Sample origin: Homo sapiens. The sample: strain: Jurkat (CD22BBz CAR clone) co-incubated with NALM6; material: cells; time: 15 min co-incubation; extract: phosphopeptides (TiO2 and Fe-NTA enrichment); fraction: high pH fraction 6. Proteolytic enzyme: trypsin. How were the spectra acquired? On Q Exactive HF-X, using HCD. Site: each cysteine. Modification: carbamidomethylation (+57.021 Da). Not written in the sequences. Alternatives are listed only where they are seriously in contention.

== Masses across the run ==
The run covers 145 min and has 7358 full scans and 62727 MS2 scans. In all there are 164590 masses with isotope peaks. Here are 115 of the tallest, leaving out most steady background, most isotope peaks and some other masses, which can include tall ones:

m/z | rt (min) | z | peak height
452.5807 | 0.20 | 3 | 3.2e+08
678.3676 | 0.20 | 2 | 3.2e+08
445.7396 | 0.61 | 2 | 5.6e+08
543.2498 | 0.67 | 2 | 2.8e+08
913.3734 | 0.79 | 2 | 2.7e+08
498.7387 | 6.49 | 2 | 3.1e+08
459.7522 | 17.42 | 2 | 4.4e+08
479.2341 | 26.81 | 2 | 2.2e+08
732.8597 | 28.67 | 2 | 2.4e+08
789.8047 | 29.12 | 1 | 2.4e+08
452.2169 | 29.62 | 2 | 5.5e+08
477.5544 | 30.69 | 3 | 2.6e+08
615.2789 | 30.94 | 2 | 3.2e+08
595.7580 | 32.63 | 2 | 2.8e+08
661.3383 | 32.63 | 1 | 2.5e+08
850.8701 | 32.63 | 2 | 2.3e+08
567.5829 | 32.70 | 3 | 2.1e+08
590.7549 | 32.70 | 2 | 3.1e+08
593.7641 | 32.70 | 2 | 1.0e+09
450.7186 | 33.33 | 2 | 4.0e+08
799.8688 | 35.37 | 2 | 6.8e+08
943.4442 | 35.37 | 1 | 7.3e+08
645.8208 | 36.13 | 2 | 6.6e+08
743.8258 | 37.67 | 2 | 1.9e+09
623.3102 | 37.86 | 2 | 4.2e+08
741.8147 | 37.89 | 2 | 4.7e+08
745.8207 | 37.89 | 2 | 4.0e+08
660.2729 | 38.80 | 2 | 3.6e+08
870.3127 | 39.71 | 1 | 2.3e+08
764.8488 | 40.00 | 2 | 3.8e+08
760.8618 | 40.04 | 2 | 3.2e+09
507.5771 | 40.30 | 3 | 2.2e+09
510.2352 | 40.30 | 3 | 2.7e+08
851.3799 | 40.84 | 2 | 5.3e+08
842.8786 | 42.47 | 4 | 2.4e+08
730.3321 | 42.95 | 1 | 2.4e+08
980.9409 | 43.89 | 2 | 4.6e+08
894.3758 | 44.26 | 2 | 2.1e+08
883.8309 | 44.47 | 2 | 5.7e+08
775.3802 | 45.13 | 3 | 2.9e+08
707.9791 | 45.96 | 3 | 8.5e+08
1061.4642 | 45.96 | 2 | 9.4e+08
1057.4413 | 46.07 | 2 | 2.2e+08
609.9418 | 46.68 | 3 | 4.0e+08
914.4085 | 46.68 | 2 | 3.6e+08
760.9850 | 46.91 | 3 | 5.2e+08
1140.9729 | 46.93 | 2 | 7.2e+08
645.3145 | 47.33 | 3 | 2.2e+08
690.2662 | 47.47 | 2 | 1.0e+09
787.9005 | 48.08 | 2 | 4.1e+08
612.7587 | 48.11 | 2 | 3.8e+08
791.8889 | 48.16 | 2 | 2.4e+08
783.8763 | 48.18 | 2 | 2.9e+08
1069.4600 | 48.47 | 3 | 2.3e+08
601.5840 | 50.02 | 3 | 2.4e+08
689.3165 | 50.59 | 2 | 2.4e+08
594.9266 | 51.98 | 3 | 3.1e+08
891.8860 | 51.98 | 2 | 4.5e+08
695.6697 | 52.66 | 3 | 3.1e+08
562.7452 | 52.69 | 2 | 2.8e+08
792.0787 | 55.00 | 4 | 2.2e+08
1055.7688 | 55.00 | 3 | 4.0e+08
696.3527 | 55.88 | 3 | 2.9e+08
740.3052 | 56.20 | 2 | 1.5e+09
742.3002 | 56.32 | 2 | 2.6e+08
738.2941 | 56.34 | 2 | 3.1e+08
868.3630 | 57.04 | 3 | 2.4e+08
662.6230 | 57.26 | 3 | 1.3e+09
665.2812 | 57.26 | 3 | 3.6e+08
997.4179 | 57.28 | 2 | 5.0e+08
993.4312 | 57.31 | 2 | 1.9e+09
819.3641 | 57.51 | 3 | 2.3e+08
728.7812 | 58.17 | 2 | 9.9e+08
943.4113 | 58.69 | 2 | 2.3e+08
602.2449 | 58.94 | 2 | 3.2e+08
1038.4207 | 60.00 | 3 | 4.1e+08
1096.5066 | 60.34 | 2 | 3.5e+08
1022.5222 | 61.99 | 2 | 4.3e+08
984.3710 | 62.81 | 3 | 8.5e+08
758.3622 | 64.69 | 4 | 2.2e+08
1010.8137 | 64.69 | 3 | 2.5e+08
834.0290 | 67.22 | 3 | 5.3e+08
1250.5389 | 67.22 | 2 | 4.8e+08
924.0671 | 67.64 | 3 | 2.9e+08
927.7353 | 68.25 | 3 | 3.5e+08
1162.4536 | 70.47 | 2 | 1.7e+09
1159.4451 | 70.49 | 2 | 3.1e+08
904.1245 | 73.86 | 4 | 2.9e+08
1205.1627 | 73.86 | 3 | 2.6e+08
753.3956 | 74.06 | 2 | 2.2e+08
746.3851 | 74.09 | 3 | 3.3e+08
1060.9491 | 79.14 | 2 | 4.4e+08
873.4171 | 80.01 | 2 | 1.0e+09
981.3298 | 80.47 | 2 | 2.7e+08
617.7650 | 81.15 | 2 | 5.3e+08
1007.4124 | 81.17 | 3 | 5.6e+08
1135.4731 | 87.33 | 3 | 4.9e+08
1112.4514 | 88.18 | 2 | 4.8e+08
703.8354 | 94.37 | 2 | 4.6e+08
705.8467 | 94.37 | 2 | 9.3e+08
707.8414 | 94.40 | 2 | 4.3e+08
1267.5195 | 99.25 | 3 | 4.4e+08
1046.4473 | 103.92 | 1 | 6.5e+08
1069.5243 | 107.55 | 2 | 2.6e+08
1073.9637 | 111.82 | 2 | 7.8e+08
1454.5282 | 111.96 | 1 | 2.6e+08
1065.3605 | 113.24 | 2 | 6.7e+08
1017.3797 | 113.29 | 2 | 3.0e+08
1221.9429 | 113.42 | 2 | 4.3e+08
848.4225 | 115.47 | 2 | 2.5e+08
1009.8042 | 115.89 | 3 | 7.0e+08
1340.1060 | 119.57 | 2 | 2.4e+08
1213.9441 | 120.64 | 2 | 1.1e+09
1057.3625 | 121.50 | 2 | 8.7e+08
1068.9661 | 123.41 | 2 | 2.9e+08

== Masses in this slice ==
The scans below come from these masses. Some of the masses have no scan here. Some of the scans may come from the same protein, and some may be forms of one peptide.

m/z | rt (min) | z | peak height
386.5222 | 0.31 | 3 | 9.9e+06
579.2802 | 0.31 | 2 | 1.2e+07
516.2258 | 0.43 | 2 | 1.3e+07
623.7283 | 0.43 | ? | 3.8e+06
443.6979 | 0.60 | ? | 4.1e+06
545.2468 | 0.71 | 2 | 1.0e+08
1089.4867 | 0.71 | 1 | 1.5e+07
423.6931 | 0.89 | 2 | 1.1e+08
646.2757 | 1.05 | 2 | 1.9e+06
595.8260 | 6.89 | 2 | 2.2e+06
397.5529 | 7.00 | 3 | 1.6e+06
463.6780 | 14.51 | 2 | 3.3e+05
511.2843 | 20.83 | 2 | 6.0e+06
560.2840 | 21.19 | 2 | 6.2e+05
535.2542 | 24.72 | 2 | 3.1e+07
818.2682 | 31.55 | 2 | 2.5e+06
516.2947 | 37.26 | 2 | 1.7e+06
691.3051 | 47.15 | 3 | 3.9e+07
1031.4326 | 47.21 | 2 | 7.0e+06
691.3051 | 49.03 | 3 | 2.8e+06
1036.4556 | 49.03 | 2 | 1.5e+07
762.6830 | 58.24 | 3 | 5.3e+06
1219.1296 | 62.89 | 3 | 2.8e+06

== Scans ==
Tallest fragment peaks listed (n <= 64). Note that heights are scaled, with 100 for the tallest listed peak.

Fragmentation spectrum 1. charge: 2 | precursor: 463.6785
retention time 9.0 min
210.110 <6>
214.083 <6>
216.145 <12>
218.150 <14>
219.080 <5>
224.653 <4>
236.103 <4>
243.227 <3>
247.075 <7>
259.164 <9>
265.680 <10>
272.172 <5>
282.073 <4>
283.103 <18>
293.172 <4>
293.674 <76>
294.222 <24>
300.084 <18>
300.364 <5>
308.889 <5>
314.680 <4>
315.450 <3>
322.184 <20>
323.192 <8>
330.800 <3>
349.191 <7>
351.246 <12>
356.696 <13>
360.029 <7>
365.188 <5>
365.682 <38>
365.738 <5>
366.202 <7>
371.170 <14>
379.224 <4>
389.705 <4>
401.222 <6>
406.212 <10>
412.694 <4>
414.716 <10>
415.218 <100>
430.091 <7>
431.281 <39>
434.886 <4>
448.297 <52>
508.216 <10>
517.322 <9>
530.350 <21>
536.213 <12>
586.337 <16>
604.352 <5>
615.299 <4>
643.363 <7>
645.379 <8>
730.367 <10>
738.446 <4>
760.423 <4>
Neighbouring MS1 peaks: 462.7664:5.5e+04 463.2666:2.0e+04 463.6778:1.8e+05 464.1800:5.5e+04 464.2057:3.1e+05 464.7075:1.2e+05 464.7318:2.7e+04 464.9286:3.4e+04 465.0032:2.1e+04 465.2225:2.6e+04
What it could be: {"S(ph)GSS(ph)PGLR(+6)": 0.85, "SGS(ph)S(ph)PGLR(+6)": 0.10}
The fragments leave the site open.
Protein: Serine/arginine repetitive matrix protein 2 (SRRM2, Q9UQ35)
Peak annotations (best match): 214.083 [b3-H3PO4], 224.653 [y4^2], 259.164 [y5-H3PO4^2], 294.222 [y2], 351.246 [y3], 371.170 [y7-H2O^2], 448.297 [y4], 517.322 [y5-H3PO4], 604.352 [y6-H3PO4], 615.299 [y5]

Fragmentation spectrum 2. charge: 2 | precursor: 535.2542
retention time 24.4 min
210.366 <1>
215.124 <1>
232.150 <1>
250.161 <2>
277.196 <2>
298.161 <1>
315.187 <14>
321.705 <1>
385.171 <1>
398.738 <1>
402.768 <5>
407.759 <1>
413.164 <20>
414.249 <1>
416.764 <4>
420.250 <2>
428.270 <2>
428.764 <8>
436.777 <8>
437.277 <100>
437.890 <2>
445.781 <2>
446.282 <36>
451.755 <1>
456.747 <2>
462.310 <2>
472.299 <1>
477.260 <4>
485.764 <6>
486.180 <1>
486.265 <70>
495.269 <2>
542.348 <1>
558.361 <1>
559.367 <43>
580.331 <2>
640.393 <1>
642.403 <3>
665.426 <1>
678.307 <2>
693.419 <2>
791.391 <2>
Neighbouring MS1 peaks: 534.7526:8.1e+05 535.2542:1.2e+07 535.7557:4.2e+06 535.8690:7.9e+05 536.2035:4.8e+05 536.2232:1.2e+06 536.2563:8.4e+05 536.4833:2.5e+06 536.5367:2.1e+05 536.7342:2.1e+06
What it could be: {"S(ph)R(+6)T(ph)PPAIR(+6)": 0.99}
Protein: Serine/arginine repetitive matrix protein 2 (SRRM2, Q9UQ35)
Peak annotations: 232.150 [b2-H3PO4], 277.196 [y2-NH3], 321.705 [y6-H3PO4^2], 402.768 [y7-H3PO4^2], 413.164 [b3-H3PO4], 451.755 [y7^2], 462.310 [y4], 486.265 [precursor-H3PO4^2], 542.348 [y5-NH3], 559.367 [y5], 642.403 [y6-H3PO4], 678.307 [b6-H3PO4], 791.391 [b7-H3PO4]

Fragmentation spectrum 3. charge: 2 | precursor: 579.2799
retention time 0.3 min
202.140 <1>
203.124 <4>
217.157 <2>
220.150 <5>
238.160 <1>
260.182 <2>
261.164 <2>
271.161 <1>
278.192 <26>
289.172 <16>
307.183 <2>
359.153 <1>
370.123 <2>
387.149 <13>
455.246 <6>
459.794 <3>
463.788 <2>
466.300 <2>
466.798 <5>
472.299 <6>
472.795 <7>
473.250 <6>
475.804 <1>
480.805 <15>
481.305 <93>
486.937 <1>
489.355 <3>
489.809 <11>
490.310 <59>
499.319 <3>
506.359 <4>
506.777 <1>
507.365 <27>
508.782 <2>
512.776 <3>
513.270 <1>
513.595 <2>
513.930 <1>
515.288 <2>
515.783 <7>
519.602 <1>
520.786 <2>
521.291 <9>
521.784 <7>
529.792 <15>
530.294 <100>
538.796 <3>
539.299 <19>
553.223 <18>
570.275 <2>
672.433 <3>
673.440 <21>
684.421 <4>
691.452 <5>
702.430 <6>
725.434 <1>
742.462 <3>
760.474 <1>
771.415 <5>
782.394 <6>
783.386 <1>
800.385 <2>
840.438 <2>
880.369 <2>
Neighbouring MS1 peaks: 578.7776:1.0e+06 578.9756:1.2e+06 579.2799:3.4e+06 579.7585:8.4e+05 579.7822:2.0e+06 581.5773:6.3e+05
What it could be: {"GR(+6)S(ph)PS(ph)PK(+4)PR(+6)": 0.90}
Protein: Serine/arginine repetitive matrix protein 2 (SRRM2, Q9UQ35)
Peak annotations: 202.140 [b2-H2O], 203.124 [b2-NH3], 220.150 [b2], 260.182 [y2-H2O], 261.164 [y2-NH3], 278.192 [y2], 289.172 [b3-H3PO4], 359.153 [a3], 370.123 [b3-NH3], 387.149 [b3], 489.355 [y4-H2O], 507.365 [y4], 530.294 [precursor-H3PO4^2], 553.223 [b5-H3PO4], 570.275 [precursor-H2O^2], 673.440 [y6-H3PO4], 771.415 [y6], 782.394 [b7-H3PO4], 840.438 [y7-H3PO4], 880.369 [b7]

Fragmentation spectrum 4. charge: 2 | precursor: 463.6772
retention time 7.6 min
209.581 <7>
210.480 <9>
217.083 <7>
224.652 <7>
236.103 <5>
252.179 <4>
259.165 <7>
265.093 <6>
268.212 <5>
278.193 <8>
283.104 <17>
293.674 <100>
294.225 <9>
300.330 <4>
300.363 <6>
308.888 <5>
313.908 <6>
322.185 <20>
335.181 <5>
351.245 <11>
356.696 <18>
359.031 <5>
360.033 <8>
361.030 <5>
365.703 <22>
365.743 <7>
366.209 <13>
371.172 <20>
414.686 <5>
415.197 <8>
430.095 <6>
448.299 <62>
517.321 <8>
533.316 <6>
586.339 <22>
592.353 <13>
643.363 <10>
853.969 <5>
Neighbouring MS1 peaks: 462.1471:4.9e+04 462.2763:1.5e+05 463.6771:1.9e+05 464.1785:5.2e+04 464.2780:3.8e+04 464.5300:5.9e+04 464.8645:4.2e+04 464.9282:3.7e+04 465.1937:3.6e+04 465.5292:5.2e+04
What it could be: {"SGS(ph)S(ph)PGLR(+6)": 0.25, "S(ph)GSS(ph)PGLR(+6)": 0.05}
The fragments leave the site open.
Protein: Serine/arginine repetitive matrix protein 2 (SRRM2, Q9UQ35), if the peptide is right
Peak annotations (best match): 224.652 [y4^2], 259.165 [y5-H3PO4^2], 294.225 [y2], 351.245 [y3], 371.172 [y7-H3PO4^2], 414.686 [precursor-H3PO4^2], 448.299 [y4], 517.321 [y5-H3PO4]

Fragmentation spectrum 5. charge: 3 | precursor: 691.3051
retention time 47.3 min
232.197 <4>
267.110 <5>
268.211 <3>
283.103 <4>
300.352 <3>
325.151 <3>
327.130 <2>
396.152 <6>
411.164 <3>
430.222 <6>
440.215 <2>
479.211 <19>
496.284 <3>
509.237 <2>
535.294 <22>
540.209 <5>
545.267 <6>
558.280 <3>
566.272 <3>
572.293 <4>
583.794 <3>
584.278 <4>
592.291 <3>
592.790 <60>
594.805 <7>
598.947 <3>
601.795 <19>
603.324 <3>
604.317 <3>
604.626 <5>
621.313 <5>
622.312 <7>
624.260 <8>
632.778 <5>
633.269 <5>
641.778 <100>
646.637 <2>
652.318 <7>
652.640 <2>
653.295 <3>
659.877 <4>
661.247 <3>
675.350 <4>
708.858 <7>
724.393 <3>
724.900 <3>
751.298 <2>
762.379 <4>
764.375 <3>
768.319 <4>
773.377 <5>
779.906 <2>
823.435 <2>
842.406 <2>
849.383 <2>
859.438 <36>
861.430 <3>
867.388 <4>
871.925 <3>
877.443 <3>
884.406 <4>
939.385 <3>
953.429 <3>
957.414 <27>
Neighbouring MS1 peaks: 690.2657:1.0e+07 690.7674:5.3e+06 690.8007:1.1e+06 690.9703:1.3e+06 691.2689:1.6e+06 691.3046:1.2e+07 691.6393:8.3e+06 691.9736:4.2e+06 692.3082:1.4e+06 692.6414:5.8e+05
What it could be: {"SGSS(ph)QELDVK(+4)PSAS(ph)PQER(+6)": 0.65, "SGS(ph)SQELDVK(+4)PSAS(ph)PQER(+6)": 0.20, "S(ph)GSSQELDVK(+4)PSAS(ph)PQER(+6)": 0.10}
The fragments leave the site open.
Protein: Serine/arginine repetitive matrix protein 2 (SRRM2, Q9UQ35)
Peak annotations (best match): 232.197 [internal-VK(+4)], 430.222 [y8-H3PO4^2], 479.211 [y8^2], 496.284 [y9-H3PO4^2], 535.294 [y4], 545.267 [y9^2], 594.805 [y10^2], 603.324 [y11-H3PO4^2], 604.317 [y5-H3PO4], 641.778 [b12-NH3^2], 652.318 [y11^2], 659.877 [y12-H3PO4^2], 675.350 [y6-H3PO4], 708.858 [y12^2], 724.393 [y13-H3PO4^2], 724.900 [y13-H3PO4^2 iso1], 762.379 [y7-H3PO4], 764.375 [y13-H2O^2], 773.377 [y13^2], 859.438 [y8-H3PO4], 871.925 [y15-H3PO4^2], 957.414 [y8]

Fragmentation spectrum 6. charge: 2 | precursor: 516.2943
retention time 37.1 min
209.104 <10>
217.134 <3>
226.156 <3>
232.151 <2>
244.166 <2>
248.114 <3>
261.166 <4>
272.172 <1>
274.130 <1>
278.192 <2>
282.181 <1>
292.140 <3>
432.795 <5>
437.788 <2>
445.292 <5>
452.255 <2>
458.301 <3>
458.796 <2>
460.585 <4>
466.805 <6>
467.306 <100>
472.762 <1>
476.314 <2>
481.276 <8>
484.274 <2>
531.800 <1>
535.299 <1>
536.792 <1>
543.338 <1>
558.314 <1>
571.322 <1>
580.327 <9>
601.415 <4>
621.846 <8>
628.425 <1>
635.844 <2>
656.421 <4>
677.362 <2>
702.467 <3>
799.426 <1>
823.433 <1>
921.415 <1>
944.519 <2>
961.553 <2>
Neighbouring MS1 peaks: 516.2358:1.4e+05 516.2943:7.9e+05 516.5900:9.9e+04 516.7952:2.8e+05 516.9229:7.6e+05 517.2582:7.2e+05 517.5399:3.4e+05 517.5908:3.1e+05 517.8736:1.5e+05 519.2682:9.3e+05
What it could be: {"S(ph)R(+6)TPLLPR(+6)": 0.98}
Protein: Serine/arginine repetitive matrix protein 2 (SRRM2, Q9UQ35)
Peak annotations: 232.151 [b2-H3PO4], 244.166 [y4-NH3^2], 261.166 [y2-NH3], 272.172 [b5-H3PO4^2], 278.192 [y2], 432.795 [y7^2], 467.306 [precursor-H3PO4^2], 543.338 [b5-H3PO4], 601.415 [y5], 656.421 [b6-H3PO4], 702.467 [y6]

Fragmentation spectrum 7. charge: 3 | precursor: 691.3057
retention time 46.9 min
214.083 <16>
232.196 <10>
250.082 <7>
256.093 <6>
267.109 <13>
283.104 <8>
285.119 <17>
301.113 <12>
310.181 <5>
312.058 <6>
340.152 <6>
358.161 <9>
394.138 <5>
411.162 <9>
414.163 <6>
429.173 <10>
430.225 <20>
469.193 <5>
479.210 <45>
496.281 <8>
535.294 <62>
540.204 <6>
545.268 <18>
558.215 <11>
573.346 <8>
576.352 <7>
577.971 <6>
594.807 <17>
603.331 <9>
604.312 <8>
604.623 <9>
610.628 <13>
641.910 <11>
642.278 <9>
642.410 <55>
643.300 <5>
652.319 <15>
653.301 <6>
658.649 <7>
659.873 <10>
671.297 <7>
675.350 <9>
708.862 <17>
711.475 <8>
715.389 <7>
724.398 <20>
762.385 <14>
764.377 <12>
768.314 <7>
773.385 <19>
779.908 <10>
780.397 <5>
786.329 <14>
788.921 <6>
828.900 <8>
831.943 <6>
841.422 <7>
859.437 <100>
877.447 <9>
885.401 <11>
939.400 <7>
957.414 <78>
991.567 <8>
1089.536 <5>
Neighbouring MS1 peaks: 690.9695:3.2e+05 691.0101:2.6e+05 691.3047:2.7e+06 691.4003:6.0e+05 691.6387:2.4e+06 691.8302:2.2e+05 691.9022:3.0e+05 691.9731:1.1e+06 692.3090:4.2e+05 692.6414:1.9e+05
What it could be: {"S(ph)GSSQELDVK(+4)PSAS(ph)PQER(+6)": 0.50, "SGS(ph)SQELDVK(+4)PSAS(ph)PQER(+6)": 0.45}
The fragments leave the site open.
Protein: Serine/arginine repetitive matrix protein 2 (SRRM2, Q9UQ35)
Peak annotations (best match): 214.083 [b3-H3PO4], 232.196 [internal-VK(+4)], 301.113 [b4-H3PO4], 310.181 [y2], 312.058 [b3], 340.152 [internal-ELD-H2O], 358.161 [internal-ELD], 429.173 [b5-H3PO4], 430.225 [y8-H3PO4^2], 479.210 [y8^2], 496.281 [y9-H3PO4^2], 535.294 [y4], 545.268 [y9^2], 558.215 [b6-H3PO4], 594.807 [y10^2], 603.331 [y11-H3PO4^2], 604.312 [y5-H3PO4], 652.319 [y11^2], 658.649 [precursor-H3PO4^3], 659.873 [y12-H3PO4^2], 671.297 [b7-H3PO4], 675.350 [y6-H3PO4], 708.862 [y12^2], 724.398 [y13-H3PO4^2], 762.385 [y7-H3PO4], 764.377 [y13-H2O^2], 773.385 [y13^2], 786.329 [b8-H3PO4], 828.900 [y14-NH3^2], 831.943 [y15-H3PO4^2], 859.437 [y8-H3PO4], 885.401 [b9-H3PO4], 939.400 [y8-H2O], 957.414 [y8], 991.567 [y9-H3PO4], 1089.536 [y9]

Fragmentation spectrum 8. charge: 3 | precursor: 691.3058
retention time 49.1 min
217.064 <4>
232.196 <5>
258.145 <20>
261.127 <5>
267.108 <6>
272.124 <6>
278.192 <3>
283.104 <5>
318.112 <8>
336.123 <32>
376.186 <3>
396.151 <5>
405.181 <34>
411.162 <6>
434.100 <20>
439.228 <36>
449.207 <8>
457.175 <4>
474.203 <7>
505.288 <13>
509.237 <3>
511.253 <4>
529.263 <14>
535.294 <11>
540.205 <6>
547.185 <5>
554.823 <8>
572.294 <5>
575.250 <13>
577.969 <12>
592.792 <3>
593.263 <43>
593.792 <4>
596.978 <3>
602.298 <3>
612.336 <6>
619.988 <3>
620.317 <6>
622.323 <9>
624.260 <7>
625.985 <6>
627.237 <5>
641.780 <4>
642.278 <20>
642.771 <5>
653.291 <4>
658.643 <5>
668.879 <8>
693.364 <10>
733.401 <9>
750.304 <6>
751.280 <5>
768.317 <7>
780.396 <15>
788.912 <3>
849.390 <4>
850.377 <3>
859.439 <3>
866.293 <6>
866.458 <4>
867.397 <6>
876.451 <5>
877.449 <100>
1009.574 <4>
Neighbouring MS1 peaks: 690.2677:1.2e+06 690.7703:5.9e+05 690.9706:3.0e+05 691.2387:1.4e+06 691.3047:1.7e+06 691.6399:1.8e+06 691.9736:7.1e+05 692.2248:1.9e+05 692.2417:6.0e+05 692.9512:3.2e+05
What it could be: {"S(ph)GSS(ph)QELDVK(+4)PSASPQER(+6)": 0.35, "SGS(ph)S(ph)QELDVK(+4)PSASPQER(+6)": 0.35, "S(ph)GS(ph)SQELDVK(+4)PSASPQER(+6)": 0.30}
The fragments leave the site open.
Protein: Serine/arginine repetitive matrix protein 2 (SRRM2, Q9UQ35)
Peak annotations (best match): 439.228 [y8^2], 505.288 [y9^2], 535.294 [y4], 554.823 [y10^2], 612.336 [y11^2], 622.323 [y5], 658.643 [precursor-H3PO4^3], 668.879 [y12^2], 693.364 [y6], 733.401 [y13^2], 780.396 [y7], 788.912 [y14-NH3^2], 859.439 [y8-H2O], 866.293 [b8-H3PO4], 877.449 [y8], 1009.574 [y9]

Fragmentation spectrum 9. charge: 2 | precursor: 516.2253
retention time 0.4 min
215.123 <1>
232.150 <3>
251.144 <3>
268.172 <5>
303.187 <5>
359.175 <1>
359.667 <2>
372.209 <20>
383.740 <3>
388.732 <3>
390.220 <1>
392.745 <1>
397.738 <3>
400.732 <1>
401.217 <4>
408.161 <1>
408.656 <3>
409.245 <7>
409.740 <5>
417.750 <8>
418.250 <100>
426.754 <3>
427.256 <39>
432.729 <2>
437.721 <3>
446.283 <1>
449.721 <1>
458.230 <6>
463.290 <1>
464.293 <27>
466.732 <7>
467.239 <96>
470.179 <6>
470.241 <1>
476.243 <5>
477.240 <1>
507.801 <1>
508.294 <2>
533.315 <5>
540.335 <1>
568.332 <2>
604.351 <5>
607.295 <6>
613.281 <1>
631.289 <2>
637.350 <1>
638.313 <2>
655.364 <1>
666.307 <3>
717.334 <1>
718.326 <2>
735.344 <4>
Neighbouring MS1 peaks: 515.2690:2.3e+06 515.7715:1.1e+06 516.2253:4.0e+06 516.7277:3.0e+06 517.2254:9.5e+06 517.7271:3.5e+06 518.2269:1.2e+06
What it could be: {"S(ph)R(+6)AS(ph)PVSR(+6)": 0.90}
Protein: Serine/arginine repetitive matrix protein 2 (SRRM2, Q9UQ35)
Peak annotations: 232.150 [b2-H3PO4], 251.144 [y2-NH3], 268.172 [y2], 303.187 [b3-H3PO4], 383.740 [y7-H3PO4^2], 432.729 [y7^2], 446.283 [y4-H2O], 464.293 [y4], 467.239 [precursor-H3PO4^2], 470.179 [b4-H3PO4], 533.315 [y5-H3PO4], 604.351 [y6-H3PO4], 613.281 [y5-H2O], 631.289 [y5], 666.307 [b6-H3PO4]

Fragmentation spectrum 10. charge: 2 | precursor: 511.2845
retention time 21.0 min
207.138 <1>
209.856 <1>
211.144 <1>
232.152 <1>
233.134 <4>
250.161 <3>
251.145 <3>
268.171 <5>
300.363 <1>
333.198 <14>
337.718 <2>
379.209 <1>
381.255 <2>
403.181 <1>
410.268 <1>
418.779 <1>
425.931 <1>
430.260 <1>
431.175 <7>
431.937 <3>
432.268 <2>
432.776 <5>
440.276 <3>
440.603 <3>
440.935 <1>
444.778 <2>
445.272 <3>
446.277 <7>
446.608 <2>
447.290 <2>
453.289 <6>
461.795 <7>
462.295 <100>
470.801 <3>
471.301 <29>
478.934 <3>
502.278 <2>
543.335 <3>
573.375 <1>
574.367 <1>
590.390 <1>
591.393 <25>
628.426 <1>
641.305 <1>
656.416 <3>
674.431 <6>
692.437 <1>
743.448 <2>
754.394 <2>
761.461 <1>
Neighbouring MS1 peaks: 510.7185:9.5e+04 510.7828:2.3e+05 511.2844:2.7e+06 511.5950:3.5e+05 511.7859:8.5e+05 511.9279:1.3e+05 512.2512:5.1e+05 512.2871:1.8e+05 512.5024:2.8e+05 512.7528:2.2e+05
What it could be: {"SR(+6)T(ph)PLISR(+6)": 0.99}
Protein: Serine/arginine repetitive matrix protein 2 (SRRM2, Q9UQ35)
Peak annotations: 211.144 [internal-PL], 232.152 [b2-H2O], 233.134 [b2-NH3], 250.161 [b2], 251.145 [y2-NH3], 268.171 [y2], 333.198 [b3-H3PO4], 337.718 [y6-H3PO4^2], 381.255 [y3], 403.181 [a3], 418.779 [y7-H3PO4^2], 431.175 [b3], 462.295 [precursor-H3PO4^2], 502.278 [precursor-H2O^2], 543.335 [b5-H3PO4], 573.375 [y5-H2O], 574.367 [y5-NH3], 591.393 [y5], 641.305 [b5], 656.416 [b6-H3PO4], 674.431 [y6-H3PO4], 743.448 [b7-H3PO4], 754.394 [b6]

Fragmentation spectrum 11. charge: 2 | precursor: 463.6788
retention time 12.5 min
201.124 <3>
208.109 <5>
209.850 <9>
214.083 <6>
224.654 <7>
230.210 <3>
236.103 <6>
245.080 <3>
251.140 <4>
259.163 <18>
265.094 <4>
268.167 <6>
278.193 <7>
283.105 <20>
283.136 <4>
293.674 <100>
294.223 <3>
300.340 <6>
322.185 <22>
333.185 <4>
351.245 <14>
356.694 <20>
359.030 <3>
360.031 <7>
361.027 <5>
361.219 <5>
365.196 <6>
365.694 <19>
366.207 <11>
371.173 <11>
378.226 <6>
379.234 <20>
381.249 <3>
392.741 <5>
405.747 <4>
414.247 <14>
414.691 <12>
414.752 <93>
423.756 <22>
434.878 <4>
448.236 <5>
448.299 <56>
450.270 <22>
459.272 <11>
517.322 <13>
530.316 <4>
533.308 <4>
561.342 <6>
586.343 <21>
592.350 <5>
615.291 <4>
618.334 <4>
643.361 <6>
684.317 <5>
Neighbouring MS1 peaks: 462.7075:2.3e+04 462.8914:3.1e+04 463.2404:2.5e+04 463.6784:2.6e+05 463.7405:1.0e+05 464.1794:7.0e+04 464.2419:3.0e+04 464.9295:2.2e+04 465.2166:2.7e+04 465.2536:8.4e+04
Same precursor as scan 1, but 4 min later. A modification may sit on another residue here, which would move the fragments between the two sites. The peaks in common include scan 1's y2, y3, y4, y4^2 and y5.
What it could be: {"SGS(ph)S(ph)PGLR(+6)": 0.85, "S(ph)GSS(ph)PGLR(+6)": 0.10}
The fragments leave the site open.
Protein: Serine/arginine repetitive matrix protein 2 (SRRM2, Q9UQ35)
Peak annotations (best match): 214.083 [b3-H3PO4], 224.654 [y4^2], 259.163 [y5-H3PO4^2], 268.167 [internal-PGL], 294.223 [y2], 351.245 [y3], 371.173 [y7-H3PO4^2], 414.691 [precursor-H3PO4^2], 448.299 [y4], 517.322 [y5-H3PO4], 615.291 [y5], 684.317 [y6-H3PO4]

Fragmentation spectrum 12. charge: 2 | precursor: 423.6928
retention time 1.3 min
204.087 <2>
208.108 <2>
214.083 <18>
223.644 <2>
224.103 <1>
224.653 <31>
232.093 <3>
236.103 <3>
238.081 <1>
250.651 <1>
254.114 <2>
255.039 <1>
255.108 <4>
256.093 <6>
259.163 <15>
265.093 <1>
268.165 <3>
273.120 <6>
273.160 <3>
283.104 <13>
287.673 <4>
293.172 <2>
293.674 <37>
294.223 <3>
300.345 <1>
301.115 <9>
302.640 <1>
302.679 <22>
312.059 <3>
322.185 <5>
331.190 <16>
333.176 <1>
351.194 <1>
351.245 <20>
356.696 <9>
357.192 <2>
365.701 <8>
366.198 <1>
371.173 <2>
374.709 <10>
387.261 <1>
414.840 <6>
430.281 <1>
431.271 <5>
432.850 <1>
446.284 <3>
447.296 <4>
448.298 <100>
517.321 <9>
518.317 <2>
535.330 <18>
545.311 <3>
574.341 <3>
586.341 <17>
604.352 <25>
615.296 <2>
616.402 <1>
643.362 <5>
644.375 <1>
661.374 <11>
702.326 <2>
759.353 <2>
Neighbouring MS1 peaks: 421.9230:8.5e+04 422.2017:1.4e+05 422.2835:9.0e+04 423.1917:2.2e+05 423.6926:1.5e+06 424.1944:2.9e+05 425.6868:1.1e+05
Compared with scan 1, the neutral mass is about 79.97 Da lighter. Recurring here: that scan's y2, y3, y4, y4^2 and y5.
What it could be: {"SGSS(ph)PGLR(+6)": 0.75, "SGS(ph)SPGLR(+6)": 0.15}
The fragments leave the site open.
Protein: Serine/arginine repetitive matrix protein 2 (SRRM2, Q9UQ35)
Peak annotations (best match): 214.083 [b3-H2O], 224.653 [y4^2], 232.093 [b3], 255.039 [internal-SS(ph)], 259.163 [y5-H3PO4^2], 268.165 [internal-PGL], 294.223 [y2], 301.115 [b4-H3PO4], 302.679 [y6-H3PO4^2], 312.059 [internal-GSS(ph)], 331.190 [y7-H3PO4^2], 351.245 [y3], 371.173 [y7-H2O^2], 374.709 [precursor-H3PO4^2], 431.271 [y4-NH3], 448.298 [y4], 517.321 [y5-H3PO4], 604.352 [y6-H3PO4], 615.296 [y5], 661.374 [y7-H3PO4], 702.326 [y6], 759.353 [y7]

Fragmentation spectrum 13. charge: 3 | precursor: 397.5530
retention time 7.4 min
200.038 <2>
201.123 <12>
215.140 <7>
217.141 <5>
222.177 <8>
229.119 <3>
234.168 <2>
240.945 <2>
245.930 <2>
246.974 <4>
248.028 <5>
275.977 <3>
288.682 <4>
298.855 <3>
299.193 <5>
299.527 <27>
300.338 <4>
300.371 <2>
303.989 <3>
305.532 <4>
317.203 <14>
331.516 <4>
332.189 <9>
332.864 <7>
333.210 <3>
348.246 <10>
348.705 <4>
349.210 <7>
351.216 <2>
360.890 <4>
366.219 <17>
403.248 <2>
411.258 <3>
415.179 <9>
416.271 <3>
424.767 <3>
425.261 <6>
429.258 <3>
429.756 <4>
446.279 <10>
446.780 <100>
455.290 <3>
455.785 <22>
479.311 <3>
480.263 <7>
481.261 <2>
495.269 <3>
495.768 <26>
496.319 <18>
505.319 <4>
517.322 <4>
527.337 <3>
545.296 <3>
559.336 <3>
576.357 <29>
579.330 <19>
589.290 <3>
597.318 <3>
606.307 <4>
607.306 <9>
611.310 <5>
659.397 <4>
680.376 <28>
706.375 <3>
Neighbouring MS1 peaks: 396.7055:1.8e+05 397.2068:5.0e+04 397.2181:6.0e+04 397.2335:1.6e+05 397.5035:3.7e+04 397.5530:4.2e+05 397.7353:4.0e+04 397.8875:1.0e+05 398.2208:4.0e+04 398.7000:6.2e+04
What it could be: {"TVAR(+6)T(ph)PLGQR(+6)": 0.99}
Protein: Serine/arginine repetitive matrix protein 2 (SRRM2, Q9UQ35)
Peak annotations: 201.123 [b2], 234.168 [internal-AR(+6)], 288.682 [y5^2], 366.219 [y3], 411.258 [y7-H3PO4^2], 415.179 [internal-AR(+6)T(ph)], 416.271 [b4-H2O], 446.780 [y8-H3PO4^2], 495.768 [y8^2], 496.319 [y9-H3PO4^2], 517.322 [b5-H3PO4], 576.357 [y5], 659.397 [y6-H3PO4]

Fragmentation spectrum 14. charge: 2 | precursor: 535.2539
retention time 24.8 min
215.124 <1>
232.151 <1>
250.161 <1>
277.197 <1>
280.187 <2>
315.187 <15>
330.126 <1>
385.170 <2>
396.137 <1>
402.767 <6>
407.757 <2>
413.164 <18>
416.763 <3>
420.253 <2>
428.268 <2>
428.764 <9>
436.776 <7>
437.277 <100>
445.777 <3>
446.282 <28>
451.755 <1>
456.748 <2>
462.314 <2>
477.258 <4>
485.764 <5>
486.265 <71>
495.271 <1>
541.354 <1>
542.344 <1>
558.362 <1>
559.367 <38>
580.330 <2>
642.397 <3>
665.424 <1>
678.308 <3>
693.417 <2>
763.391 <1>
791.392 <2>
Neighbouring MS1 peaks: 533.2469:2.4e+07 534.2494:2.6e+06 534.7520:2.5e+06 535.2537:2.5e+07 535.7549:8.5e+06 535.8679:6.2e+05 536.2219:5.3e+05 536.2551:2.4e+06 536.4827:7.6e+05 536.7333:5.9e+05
Same precursor as scan 2 and at about the same time. Recurring here: that scan's y4, y5 and y7^2.
What it could be: {"S(ph)R(+6)T(ph)PPAIR(+6)": 0.99}
Protein: Serine/arginine repetitive matrix protein 2 (SRRM2, Q9UQ35)
Peak annotations: 232.151 [b2-H3PO4], 277.197 [y2-NH3], 280.187 [y5^2], 330.126 [b2], 402.767 [y7-H3PO4^2], 413.164 [b3-H3PO4], 451.755 [y7^2], 462.314 [y4], 486.265 [precursor-H3PO4^2], 542.344 [y5-NH3], 559.367 [y5], 642.397 [y6-H3PO4], 678.308 [b6-H3PO4], 791.392 [b7-H3PO4]

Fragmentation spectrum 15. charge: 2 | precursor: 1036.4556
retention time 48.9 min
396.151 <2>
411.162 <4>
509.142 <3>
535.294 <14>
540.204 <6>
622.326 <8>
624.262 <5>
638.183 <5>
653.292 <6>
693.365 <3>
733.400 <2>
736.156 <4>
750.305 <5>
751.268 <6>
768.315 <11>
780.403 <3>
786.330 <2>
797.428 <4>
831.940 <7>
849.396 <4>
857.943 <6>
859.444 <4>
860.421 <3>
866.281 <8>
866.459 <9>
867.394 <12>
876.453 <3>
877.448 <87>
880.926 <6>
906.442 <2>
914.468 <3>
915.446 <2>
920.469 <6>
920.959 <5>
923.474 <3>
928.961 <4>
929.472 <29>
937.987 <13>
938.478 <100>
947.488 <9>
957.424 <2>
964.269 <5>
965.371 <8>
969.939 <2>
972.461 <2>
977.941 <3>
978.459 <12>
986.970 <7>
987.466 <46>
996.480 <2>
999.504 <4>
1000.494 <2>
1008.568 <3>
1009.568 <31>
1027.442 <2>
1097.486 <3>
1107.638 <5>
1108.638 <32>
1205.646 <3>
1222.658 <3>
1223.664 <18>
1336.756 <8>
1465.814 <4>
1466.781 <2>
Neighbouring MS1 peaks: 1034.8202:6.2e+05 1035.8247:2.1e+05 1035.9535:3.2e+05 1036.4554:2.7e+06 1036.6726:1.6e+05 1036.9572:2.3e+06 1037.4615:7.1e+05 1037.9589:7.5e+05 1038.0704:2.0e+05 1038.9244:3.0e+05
What it could be: {"SGS(ph)S(ph)QELDVK(+4)PSASPQER(+6)": 0.75, "S(ph)GSS(ph)QELDVK(+4)PSASPQER(+6)": 0.20}
The fragments leave the site open.
Protein: Serine/arginine repetitive matrix protein 2 (SRRM2, Q9UQ35)
Peak annotations (best match): 509.142 [b5-H3PO4], 535.294 [y4], 622.326 [y5], 638.183 [b6-H3PO4], 693.365 [y6], 733.400 [y13^2], 736.156 [b6], 751.268 [b7-H3PO4], 797.428 [y14^2], 831.940 [y15-H3PO4^2], 859.444 [y8-H2O], 860.421 [y8-NH3], 877.448 [y8], 880.926 [y15^2], 915.446 [y16-H3PO4^2], 964.269 [b8], 965.371 [b9-H3PO4], 987.466 [precursor-H3PO4^2], 1009.568 [y9], 1027.442 [precursor-H2O^2], 1097.486 [b10-H3PO4], 1108.638 [y10], 1205.646 [y11-H2O], 1223.664 [y11], 1336.756 [y12]

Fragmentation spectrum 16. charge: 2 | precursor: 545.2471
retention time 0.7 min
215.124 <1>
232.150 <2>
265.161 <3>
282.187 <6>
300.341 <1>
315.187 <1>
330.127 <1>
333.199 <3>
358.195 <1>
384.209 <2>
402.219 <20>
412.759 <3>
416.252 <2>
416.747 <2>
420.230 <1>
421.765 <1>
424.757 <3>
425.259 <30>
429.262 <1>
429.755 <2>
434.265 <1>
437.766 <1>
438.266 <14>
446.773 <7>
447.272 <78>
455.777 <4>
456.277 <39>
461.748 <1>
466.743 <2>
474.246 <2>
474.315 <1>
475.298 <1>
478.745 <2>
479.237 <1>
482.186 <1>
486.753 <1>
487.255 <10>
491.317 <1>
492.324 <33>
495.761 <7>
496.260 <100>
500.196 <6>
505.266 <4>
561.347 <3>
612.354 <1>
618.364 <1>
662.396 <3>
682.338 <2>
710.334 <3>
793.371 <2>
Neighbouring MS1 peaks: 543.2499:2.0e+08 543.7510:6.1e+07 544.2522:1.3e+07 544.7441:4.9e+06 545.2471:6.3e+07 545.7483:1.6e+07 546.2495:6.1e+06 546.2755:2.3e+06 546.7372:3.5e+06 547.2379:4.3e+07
What it could be: {"S(ph)R(+6)TS(ph)PITR(+6)": 0.98}
Protein: Serine/arginine repetitive matrix protein 2 (SRRM2, Q9UQ35)
Peak annotations: 232.150 [b2-H3PO4], 265.161 [y2-NH3], 282.187 [y2], 330.127 [b2], 333.199 [b3-H3PO4], 412.759 [y7-H3PO4^2], 461.748 [y7^2], 474.315 [y4-H2O], 475.298 [y4-NH3], 492.324 [y4], 496.260 [precursor-H3PO4^2], 500.196 [b4-H3PO4], 561.347 [y5-H3PO4], 662.396 [y6-H3PO4], 710.334 [b6-H3PO4]

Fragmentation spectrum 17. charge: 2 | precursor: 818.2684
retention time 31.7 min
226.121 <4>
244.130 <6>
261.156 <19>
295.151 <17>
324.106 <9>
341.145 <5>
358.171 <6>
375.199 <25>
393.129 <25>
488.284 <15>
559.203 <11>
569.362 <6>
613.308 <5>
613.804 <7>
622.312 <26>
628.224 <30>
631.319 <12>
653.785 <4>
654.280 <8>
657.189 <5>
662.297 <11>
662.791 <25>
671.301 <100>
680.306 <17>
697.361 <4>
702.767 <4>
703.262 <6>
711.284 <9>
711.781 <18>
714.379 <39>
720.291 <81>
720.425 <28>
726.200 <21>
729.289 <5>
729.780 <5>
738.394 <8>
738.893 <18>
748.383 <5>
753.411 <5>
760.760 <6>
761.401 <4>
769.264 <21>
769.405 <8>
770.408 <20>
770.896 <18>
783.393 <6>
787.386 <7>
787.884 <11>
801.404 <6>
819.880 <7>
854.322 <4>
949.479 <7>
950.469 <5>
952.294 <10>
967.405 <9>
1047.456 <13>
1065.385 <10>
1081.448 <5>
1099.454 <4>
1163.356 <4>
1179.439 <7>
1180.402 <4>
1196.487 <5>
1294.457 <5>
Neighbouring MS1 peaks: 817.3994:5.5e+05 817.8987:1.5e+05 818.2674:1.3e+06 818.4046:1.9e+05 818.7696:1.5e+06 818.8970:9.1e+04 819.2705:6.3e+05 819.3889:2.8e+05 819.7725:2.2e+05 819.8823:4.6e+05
What it could be: {"S(ph)RS(ph)PS(ph)S(ph)PELNNK": 0.95}
Protein: Serine/arginine repetitive matrix protein 2 (SRRM2, Q9UQ35)
Peak annotations: 244.130 [y2-NH3], 261.156 [y2], 324.106 [b2], 358.171 [y3-NH3], 375.199 [y3], 393.129 [b3-H3PO4], 488.284 [y4], 714.379 [y6], 783.393 [y7-H3PO4], 1047.456 [y9-H3PO4], 1163.356 [b9-H3PO4]

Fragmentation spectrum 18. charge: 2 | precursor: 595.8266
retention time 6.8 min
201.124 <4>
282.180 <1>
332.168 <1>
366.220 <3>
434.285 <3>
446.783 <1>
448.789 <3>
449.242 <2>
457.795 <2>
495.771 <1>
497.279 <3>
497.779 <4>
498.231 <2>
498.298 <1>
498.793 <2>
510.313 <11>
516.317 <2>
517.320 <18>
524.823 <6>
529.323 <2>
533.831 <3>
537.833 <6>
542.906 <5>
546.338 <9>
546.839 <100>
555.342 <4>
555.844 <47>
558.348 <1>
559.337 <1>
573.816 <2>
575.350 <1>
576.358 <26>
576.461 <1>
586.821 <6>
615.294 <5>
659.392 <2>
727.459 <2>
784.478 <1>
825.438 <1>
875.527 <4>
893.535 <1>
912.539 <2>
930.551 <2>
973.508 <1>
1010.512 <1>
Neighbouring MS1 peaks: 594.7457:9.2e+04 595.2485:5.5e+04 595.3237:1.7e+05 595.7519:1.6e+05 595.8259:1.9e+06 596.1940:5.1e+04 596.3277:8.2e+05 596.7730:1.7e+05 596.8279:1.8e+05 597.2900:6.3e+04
The same neutral mass as scan 13, at another charge. Recurring here: scan 13's b2, y3, y5 and y8^2.
What it could be: {"TVAR(+6)T(ph)PLGQR(+6)": 0.99}
Protein: Serine/arginine repetitive matrix protein 2 (SRRM2, Q9UQ35)
Peak annotations: 201.124 [b2], 366.220 [y3], 434.285 [b4], 446.783 [y8-H3PO4^2], 495.771 [y8^2], 517.320 [b5-H3PO4], 546.839 [precursor-H3PO4^2], 559.337 [y5-NH3], 576.358 [y5], 586.821 [precursor-H2O^2], 615.294 [b5], 659.392 [y6-H3PO4], 727.459 [b7-H3PO4], 784.478 [b8-H3PO4], 825.438 [b7], 912.539 [b9-H3PO4], 973.508 [y8-NH3], 1010.512 [b9]

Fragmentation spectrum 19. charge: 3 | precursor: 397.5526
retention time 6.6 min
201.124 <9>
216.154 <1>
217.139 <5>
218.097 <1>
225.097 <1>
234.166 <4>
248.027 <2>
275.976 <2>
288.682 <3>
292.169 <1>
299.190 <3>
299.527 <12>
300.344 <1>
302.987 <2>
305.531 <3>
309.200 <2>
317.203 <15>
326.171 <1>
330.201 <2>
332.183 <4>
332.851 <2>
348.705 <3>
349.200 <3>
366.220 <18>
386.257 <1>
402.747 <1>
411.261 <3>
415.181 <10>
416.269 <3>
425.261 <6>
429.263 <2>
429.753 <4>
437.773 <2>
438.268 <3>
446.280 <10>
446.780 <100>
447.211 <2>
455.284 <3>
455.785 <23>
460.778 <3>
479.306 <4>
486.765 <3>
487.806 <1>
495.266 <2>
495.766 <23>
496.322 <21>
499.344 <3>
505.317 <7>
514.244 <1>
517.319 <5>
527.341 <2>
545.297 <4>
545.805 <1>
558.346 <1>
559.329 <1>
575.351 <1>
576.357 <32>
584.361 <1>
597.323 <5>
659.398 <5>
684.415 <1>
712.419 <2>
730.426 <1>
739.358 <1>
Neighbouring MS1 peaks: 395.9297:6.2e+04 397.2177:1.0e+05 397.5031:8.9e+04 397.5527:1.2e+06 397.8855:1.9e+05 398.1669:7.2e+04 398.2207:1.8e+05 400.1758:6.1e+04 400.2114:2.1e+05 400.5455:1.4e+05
The same precursor as scan 13. Shared peaks include scan 13's b2, y3, y5, y5^2 and y8^2.
What it could be: {"TVAR(+6)T(ph)PLGQR(+6)": 0.99}
Protein: Serine/arginine repetitive matrix protein 2 (SRRM2, Q9UQ35)
Peak annotations: 201.124 [b2], 234.166 [internal-AR(+6)], 288.682 [y5^2], 292.169 [y2-NH3], 309.200 [y2], 330.201 [y6-H3PO4^2], 366.220 [y3], 411.261 [y7-H3PO4^2], 415.181 [internal-AR(+6)T(ph)], 416.269 [b4-H2O], 446.780 [y8-H3PO4^2], 479.306 [y4], 486.765 [y8-H2O^2], 495.766 [y8^2], 496.322 [y9-H3PO4^2], 517.319 [b5-H3PO4], 545.297 [y9^2], 559.329 [y5-NH3], 576.357 [y5], 659.398 [y6-H3PO4], 739.358 [y6-H2O]

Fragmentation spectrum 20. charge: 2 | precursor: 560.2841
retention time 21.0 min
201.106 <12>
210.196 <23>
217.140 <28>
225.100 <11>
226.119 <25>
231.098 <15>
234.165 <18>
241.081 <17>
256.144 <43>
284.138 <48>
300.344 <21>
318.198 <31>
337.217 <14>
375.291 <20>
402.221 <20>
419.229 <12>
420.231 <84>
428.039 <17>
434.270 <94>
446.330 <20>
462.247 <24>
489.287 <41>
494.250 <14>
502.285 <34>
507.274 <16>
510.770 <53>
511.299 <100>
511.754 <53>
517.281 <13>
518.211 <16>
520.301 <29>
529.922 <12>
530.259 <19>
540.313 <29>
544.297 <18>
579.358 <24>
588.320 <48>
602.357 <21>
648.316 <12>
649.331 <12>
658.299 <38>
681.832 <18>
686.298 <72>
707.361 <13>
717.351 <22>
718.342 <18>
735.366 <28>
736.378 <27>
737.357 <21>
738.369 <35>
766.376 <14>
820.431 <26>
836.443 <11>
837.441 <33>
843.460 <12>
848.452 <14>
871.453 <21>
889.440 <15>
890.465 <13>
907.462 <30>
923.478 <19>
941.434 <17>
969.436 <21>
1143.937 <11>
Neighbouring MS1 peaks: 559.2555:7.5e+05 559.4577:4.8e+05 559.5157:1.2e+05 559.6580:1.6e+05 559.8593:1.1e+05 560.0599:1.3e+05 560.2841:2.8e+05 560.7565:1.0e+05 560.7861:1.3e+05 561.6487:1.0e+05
What it could be: {"SR(+6)TS(ph)PAPWK(+4)": 0.75, "S(ph)R(+6)TSPAPWK(+4)": 0.15, "SR(+6)T(ph)SPAPWK(+4)": 0.10}
The fragments leave the site open.
Protein: Serine/arginine repetitive matrix protein 2 (SRRM2, Q9UQ35)
Peak annotations (best match): 337.217 [y2], 420.231 [b4-H3PO4], 434.270 [y3], 511.299 [precursor-H3PO4^2], 517.281 [b5-H3PO4], 518.211 [b4], 588.320 [b6-H3PO4], 602.357 [y5], 658.299 [a6], 686.298 [b6], 871.453 [b8-H3PO4], 941.434 [a8], 969.436 [b8]

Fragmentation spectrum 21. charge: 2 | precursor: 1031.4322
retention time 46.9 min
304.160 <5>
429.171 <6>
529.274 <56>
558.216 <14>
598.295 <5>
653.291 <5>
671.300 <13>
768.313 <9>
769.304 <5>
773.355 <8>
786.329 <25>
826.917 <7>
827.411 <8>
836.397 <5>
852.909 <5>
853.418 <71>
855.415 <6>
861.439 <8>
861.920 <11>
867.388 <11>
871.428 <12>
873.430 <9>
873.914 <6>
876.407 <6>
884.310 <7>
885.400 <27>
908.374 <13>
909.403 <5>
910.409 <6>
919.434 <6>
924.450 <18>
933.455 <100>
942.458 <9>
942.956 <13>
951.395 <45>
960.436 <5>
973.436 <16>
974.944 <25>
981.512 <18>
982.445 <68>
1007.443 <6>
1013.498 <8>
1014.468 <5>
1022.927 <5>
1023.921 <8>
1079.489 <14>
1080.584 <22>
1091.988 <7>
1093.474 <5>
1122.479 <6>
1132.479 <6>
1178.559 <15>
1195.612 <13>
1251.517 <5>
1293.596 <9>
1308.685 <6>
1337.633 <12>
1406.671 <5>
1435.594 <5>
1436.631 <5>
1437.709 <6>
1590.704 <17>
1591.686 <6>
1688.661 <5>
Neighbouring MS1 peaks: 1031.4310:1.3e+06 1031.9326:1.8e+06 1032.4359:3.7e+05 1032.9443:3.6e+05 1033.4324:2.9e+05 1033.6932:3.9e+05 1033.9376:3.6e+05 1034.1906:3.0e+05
What it could be: {"SGS(ph)SQELDVKPSAS(ph)PQER": 0.50, "S(ph)GSSQELDVKPSAS(ph)PQER": 0.40, "SGSS(ph)QELDVKPSAS(ph)PQER": 0.05}
The fragments leave the site open.
Protein: Serine/arginine repetitive matrix protein 2 (SRRM2, Q9UQ35)
Peak annotations (best match): 304.160 [y2], 429.171 [b5-H3PO4], 529.274 [y4], 558.216 [b6-H3PO4], 598.295 [y5-H3PO4], 671.300 [b7-H3PO4], 786.329 [b8-H3PO4], 826.917 [y15-H3PO4^2], 827.411 [y15-H3PO4^2 iso1], 853.418 [y8-H3PO4], 867.388 [y15-NH3^2], 884.310 [b8], 885.400 [b9-H3PO4], 910.409 [y16-H3PO4^2], 951.395 [y8], 981.512 [y9-H3PO4], 982.445 [precursor-H3PO4^2], 1013.498 [b10-H3PO4], 1022.927 [precursor-NH3^2], 1079.489 [y9], 1080.584 [y10-H3PO4], 1178.559 [y10], 1195.612 [y11-H3PO4], 1293.596 [y11], 1308.685 [y12-H3PO4], 1406.671 [y12]

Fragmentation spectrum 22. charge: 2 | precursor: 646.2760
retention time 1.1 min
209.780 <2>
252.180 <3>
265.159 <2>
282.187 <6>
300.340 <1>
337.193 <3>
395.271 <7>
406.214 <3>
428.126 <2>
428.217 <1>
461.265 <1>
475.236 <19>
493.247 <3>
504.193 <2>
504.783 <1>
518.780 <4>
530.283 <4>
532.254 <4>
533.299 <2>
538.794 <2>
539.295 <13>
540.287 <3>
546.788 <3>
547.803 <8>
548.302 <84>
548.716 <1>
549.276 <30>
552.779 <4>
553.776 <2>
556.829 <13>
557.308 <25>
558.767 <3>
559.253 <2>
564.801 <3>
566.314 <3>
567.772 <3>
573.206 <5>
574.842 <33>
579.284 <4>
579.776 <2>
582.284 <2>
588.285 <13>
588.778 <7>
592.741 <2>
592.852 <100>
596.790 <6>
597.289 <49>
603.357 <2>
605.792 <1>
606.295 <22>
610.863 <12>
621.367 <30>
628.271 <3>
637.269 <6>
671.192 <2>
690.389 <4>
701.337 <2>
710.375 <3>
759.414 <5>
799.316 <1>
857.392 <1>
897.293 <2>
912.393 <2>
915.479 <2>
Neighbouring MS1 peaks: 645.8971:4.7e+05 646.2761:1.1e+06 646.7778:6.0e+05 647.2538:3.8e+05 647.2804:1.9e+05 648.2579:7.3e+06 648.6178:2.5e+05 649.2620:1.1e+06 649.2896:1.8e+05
What it could be: {"SSR(+6)S(ph)S(ph)PELTR(+6)": 0.98}
Protein: Serine/arginine repetitive matrix protein 2 (SRRM2, Q9UQ35)
Peak annotations: 265.159 [y2-NH3], 282.187 [y2], 337.193 [b3], 395.271 [y3], 406.214 [b4-H3PO4], 504.193 [b4], 553.776 [y9-H3PO4^2], 559.253 [y8^2], 573.206 [b5-H3PO4], 597.289 [precursor-H3PO4^2], 603.357 [y5-H2O], 621.367 [y5], 637.269 [precursor-H2O^2], 671.192 [b5], 690.389 [y6-H3PO4], 799.316 [b7-H3PO4], 857.392 [y7-H3PO4], 897.293 [b7], 912.393 [b8-H3PO4]

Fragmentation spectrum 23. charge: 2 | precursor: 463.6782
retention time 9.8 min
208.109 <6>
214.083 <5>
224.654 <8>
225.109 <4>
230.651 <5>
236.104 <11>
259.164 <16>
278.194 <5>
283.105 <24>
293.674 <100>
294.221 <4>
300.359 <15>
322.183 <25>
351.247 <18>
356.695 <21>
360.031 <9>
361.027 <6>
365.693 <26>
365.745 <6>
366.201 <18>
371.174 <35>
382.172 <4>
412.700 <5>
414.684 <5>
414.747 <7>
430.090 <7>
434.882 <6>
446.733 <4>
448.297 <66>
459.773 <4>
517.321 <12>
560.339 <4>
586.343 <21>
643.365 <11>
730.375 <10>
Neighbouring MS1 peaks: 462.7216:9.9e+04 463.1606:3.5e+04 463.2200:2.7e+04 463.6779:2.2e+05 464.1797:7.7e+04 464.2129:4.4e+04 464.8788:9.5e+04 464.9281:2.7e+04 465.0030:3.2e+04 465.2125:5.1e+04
What it could be: {"SGS(ph)S(ph)PGLR(+6)": 0.25, "S(ph)GSS(ph)PGLR(+6)": 0.10}
The fragments leave the site open.
Protein: Serine/arginine repetitive matrix protein 2 (SRRM2, Q9UQ35), if the peptide is right
Peak annotations (best match): 214.083 [b3-H3PO4], 224.654 [y4^2], 259.164 [y5-H3PO4^2], 294.221 [y2], 351.247 [y3], 371.174 [y7-H3PO4^2], 414.684 [precursor-H3PO4^2], 448.297 [y4], 517.321 [y5-H3PO4]

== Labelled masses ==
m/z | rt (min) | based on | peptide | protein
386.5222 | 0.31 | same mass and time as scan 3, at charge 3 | GR(+6)S(ph)PS(ph)PK(+4)PR(+6) | SRRM2
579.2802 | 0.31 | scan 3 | GR(+6)S(ph)PS(ph)PK(+4)PR(+6) | SRRM2
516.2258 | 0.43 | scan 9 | S(ph)R(+6)AS(ph)PVSR(+6) | SRRM2
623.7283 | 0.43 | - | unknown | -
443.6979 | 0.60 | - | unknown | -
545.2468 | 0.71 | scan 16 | S(ph)R(+6)TS(ph)PITR(+6) | SRRM2
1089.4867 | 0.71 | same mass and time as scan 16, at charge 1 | S(ph)R(+6)TS(ph)PITR(+6) | SRRM2
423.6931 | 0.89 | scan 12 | SGSS(ph)PGLR(+6) (site uncertain) | SRRM2
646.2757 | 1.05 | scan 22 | SSR(+6)S(ph)S(ph)PELTR(+6) | SRRM2
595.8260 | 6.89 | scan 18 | TVAR(+6)T(ph)PLGQR(+6) | SRRM2
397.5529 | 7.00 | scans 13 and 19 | TVAR(+6)T(ph)PLGQR(+6) | SRRM2
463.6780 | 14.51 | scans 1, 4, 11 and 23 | S(ph)GSS(ph)PGLR(+6) (site uncertain) | SRRM2
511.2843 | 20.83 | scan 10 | SR(+6)T(ph)PLISR(+6) | SRRM2
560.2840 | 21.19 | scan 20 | SR(+6)TS(ph)PAPWK(+4) (site uncertain) | SRRM2
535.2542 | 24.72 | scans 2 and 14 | S(ph)R(+6)T(ph)PPAIR(+6) | SRRM2
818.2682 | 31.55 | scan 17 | S(ph)RS(ph)PS(ph)S(ph)PELNNK | SRRM2
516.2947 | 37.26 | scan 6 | S(ph)R(+6)TPLLPR(+6) | SRRM2
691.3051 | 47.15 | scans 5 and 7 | SGSS(ph)QELDVK(+4)PSAS(ph)PQER(+6) (site uncertain) | SRRM2
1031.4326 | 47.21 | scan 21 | SGS(ph)SQELDVKPSAS(ph)PQER (site uncertain) | SRRM2
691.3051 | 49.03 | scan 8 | S(ph)GSS(ph)QELDVK(+4)PSASPQER(+6) (site uncertain) | SRRM2
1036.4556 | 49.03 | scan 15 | SGS(ph)S(ph)QELDVK(+4)PSASPQER(+6) (site uncertain) | SRRM2
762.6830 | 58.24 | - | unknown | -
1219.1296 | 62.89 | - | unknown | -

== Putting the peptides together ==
- Scans 1, 2, 3, 5, 6, 7, 8, 9, 10, 11, 12, 13, 14, 15, 16, 17, 18, 19, 20, 21 and 22: 12 peptides of Serine/arginine repetitive matrix protein 2 (SRRM2, Q9UQ35). These scans cover residues 1441-1448, 1497-1508, 1527-1536, 1539-1556, 1690-1699, 1760-1768, 1854-1862, 1878-1885, 1913-1920, 1972-1979, 2020-2027 and 2032-2039 of its 2752 residues. Scans 4 and 23 may belong here too.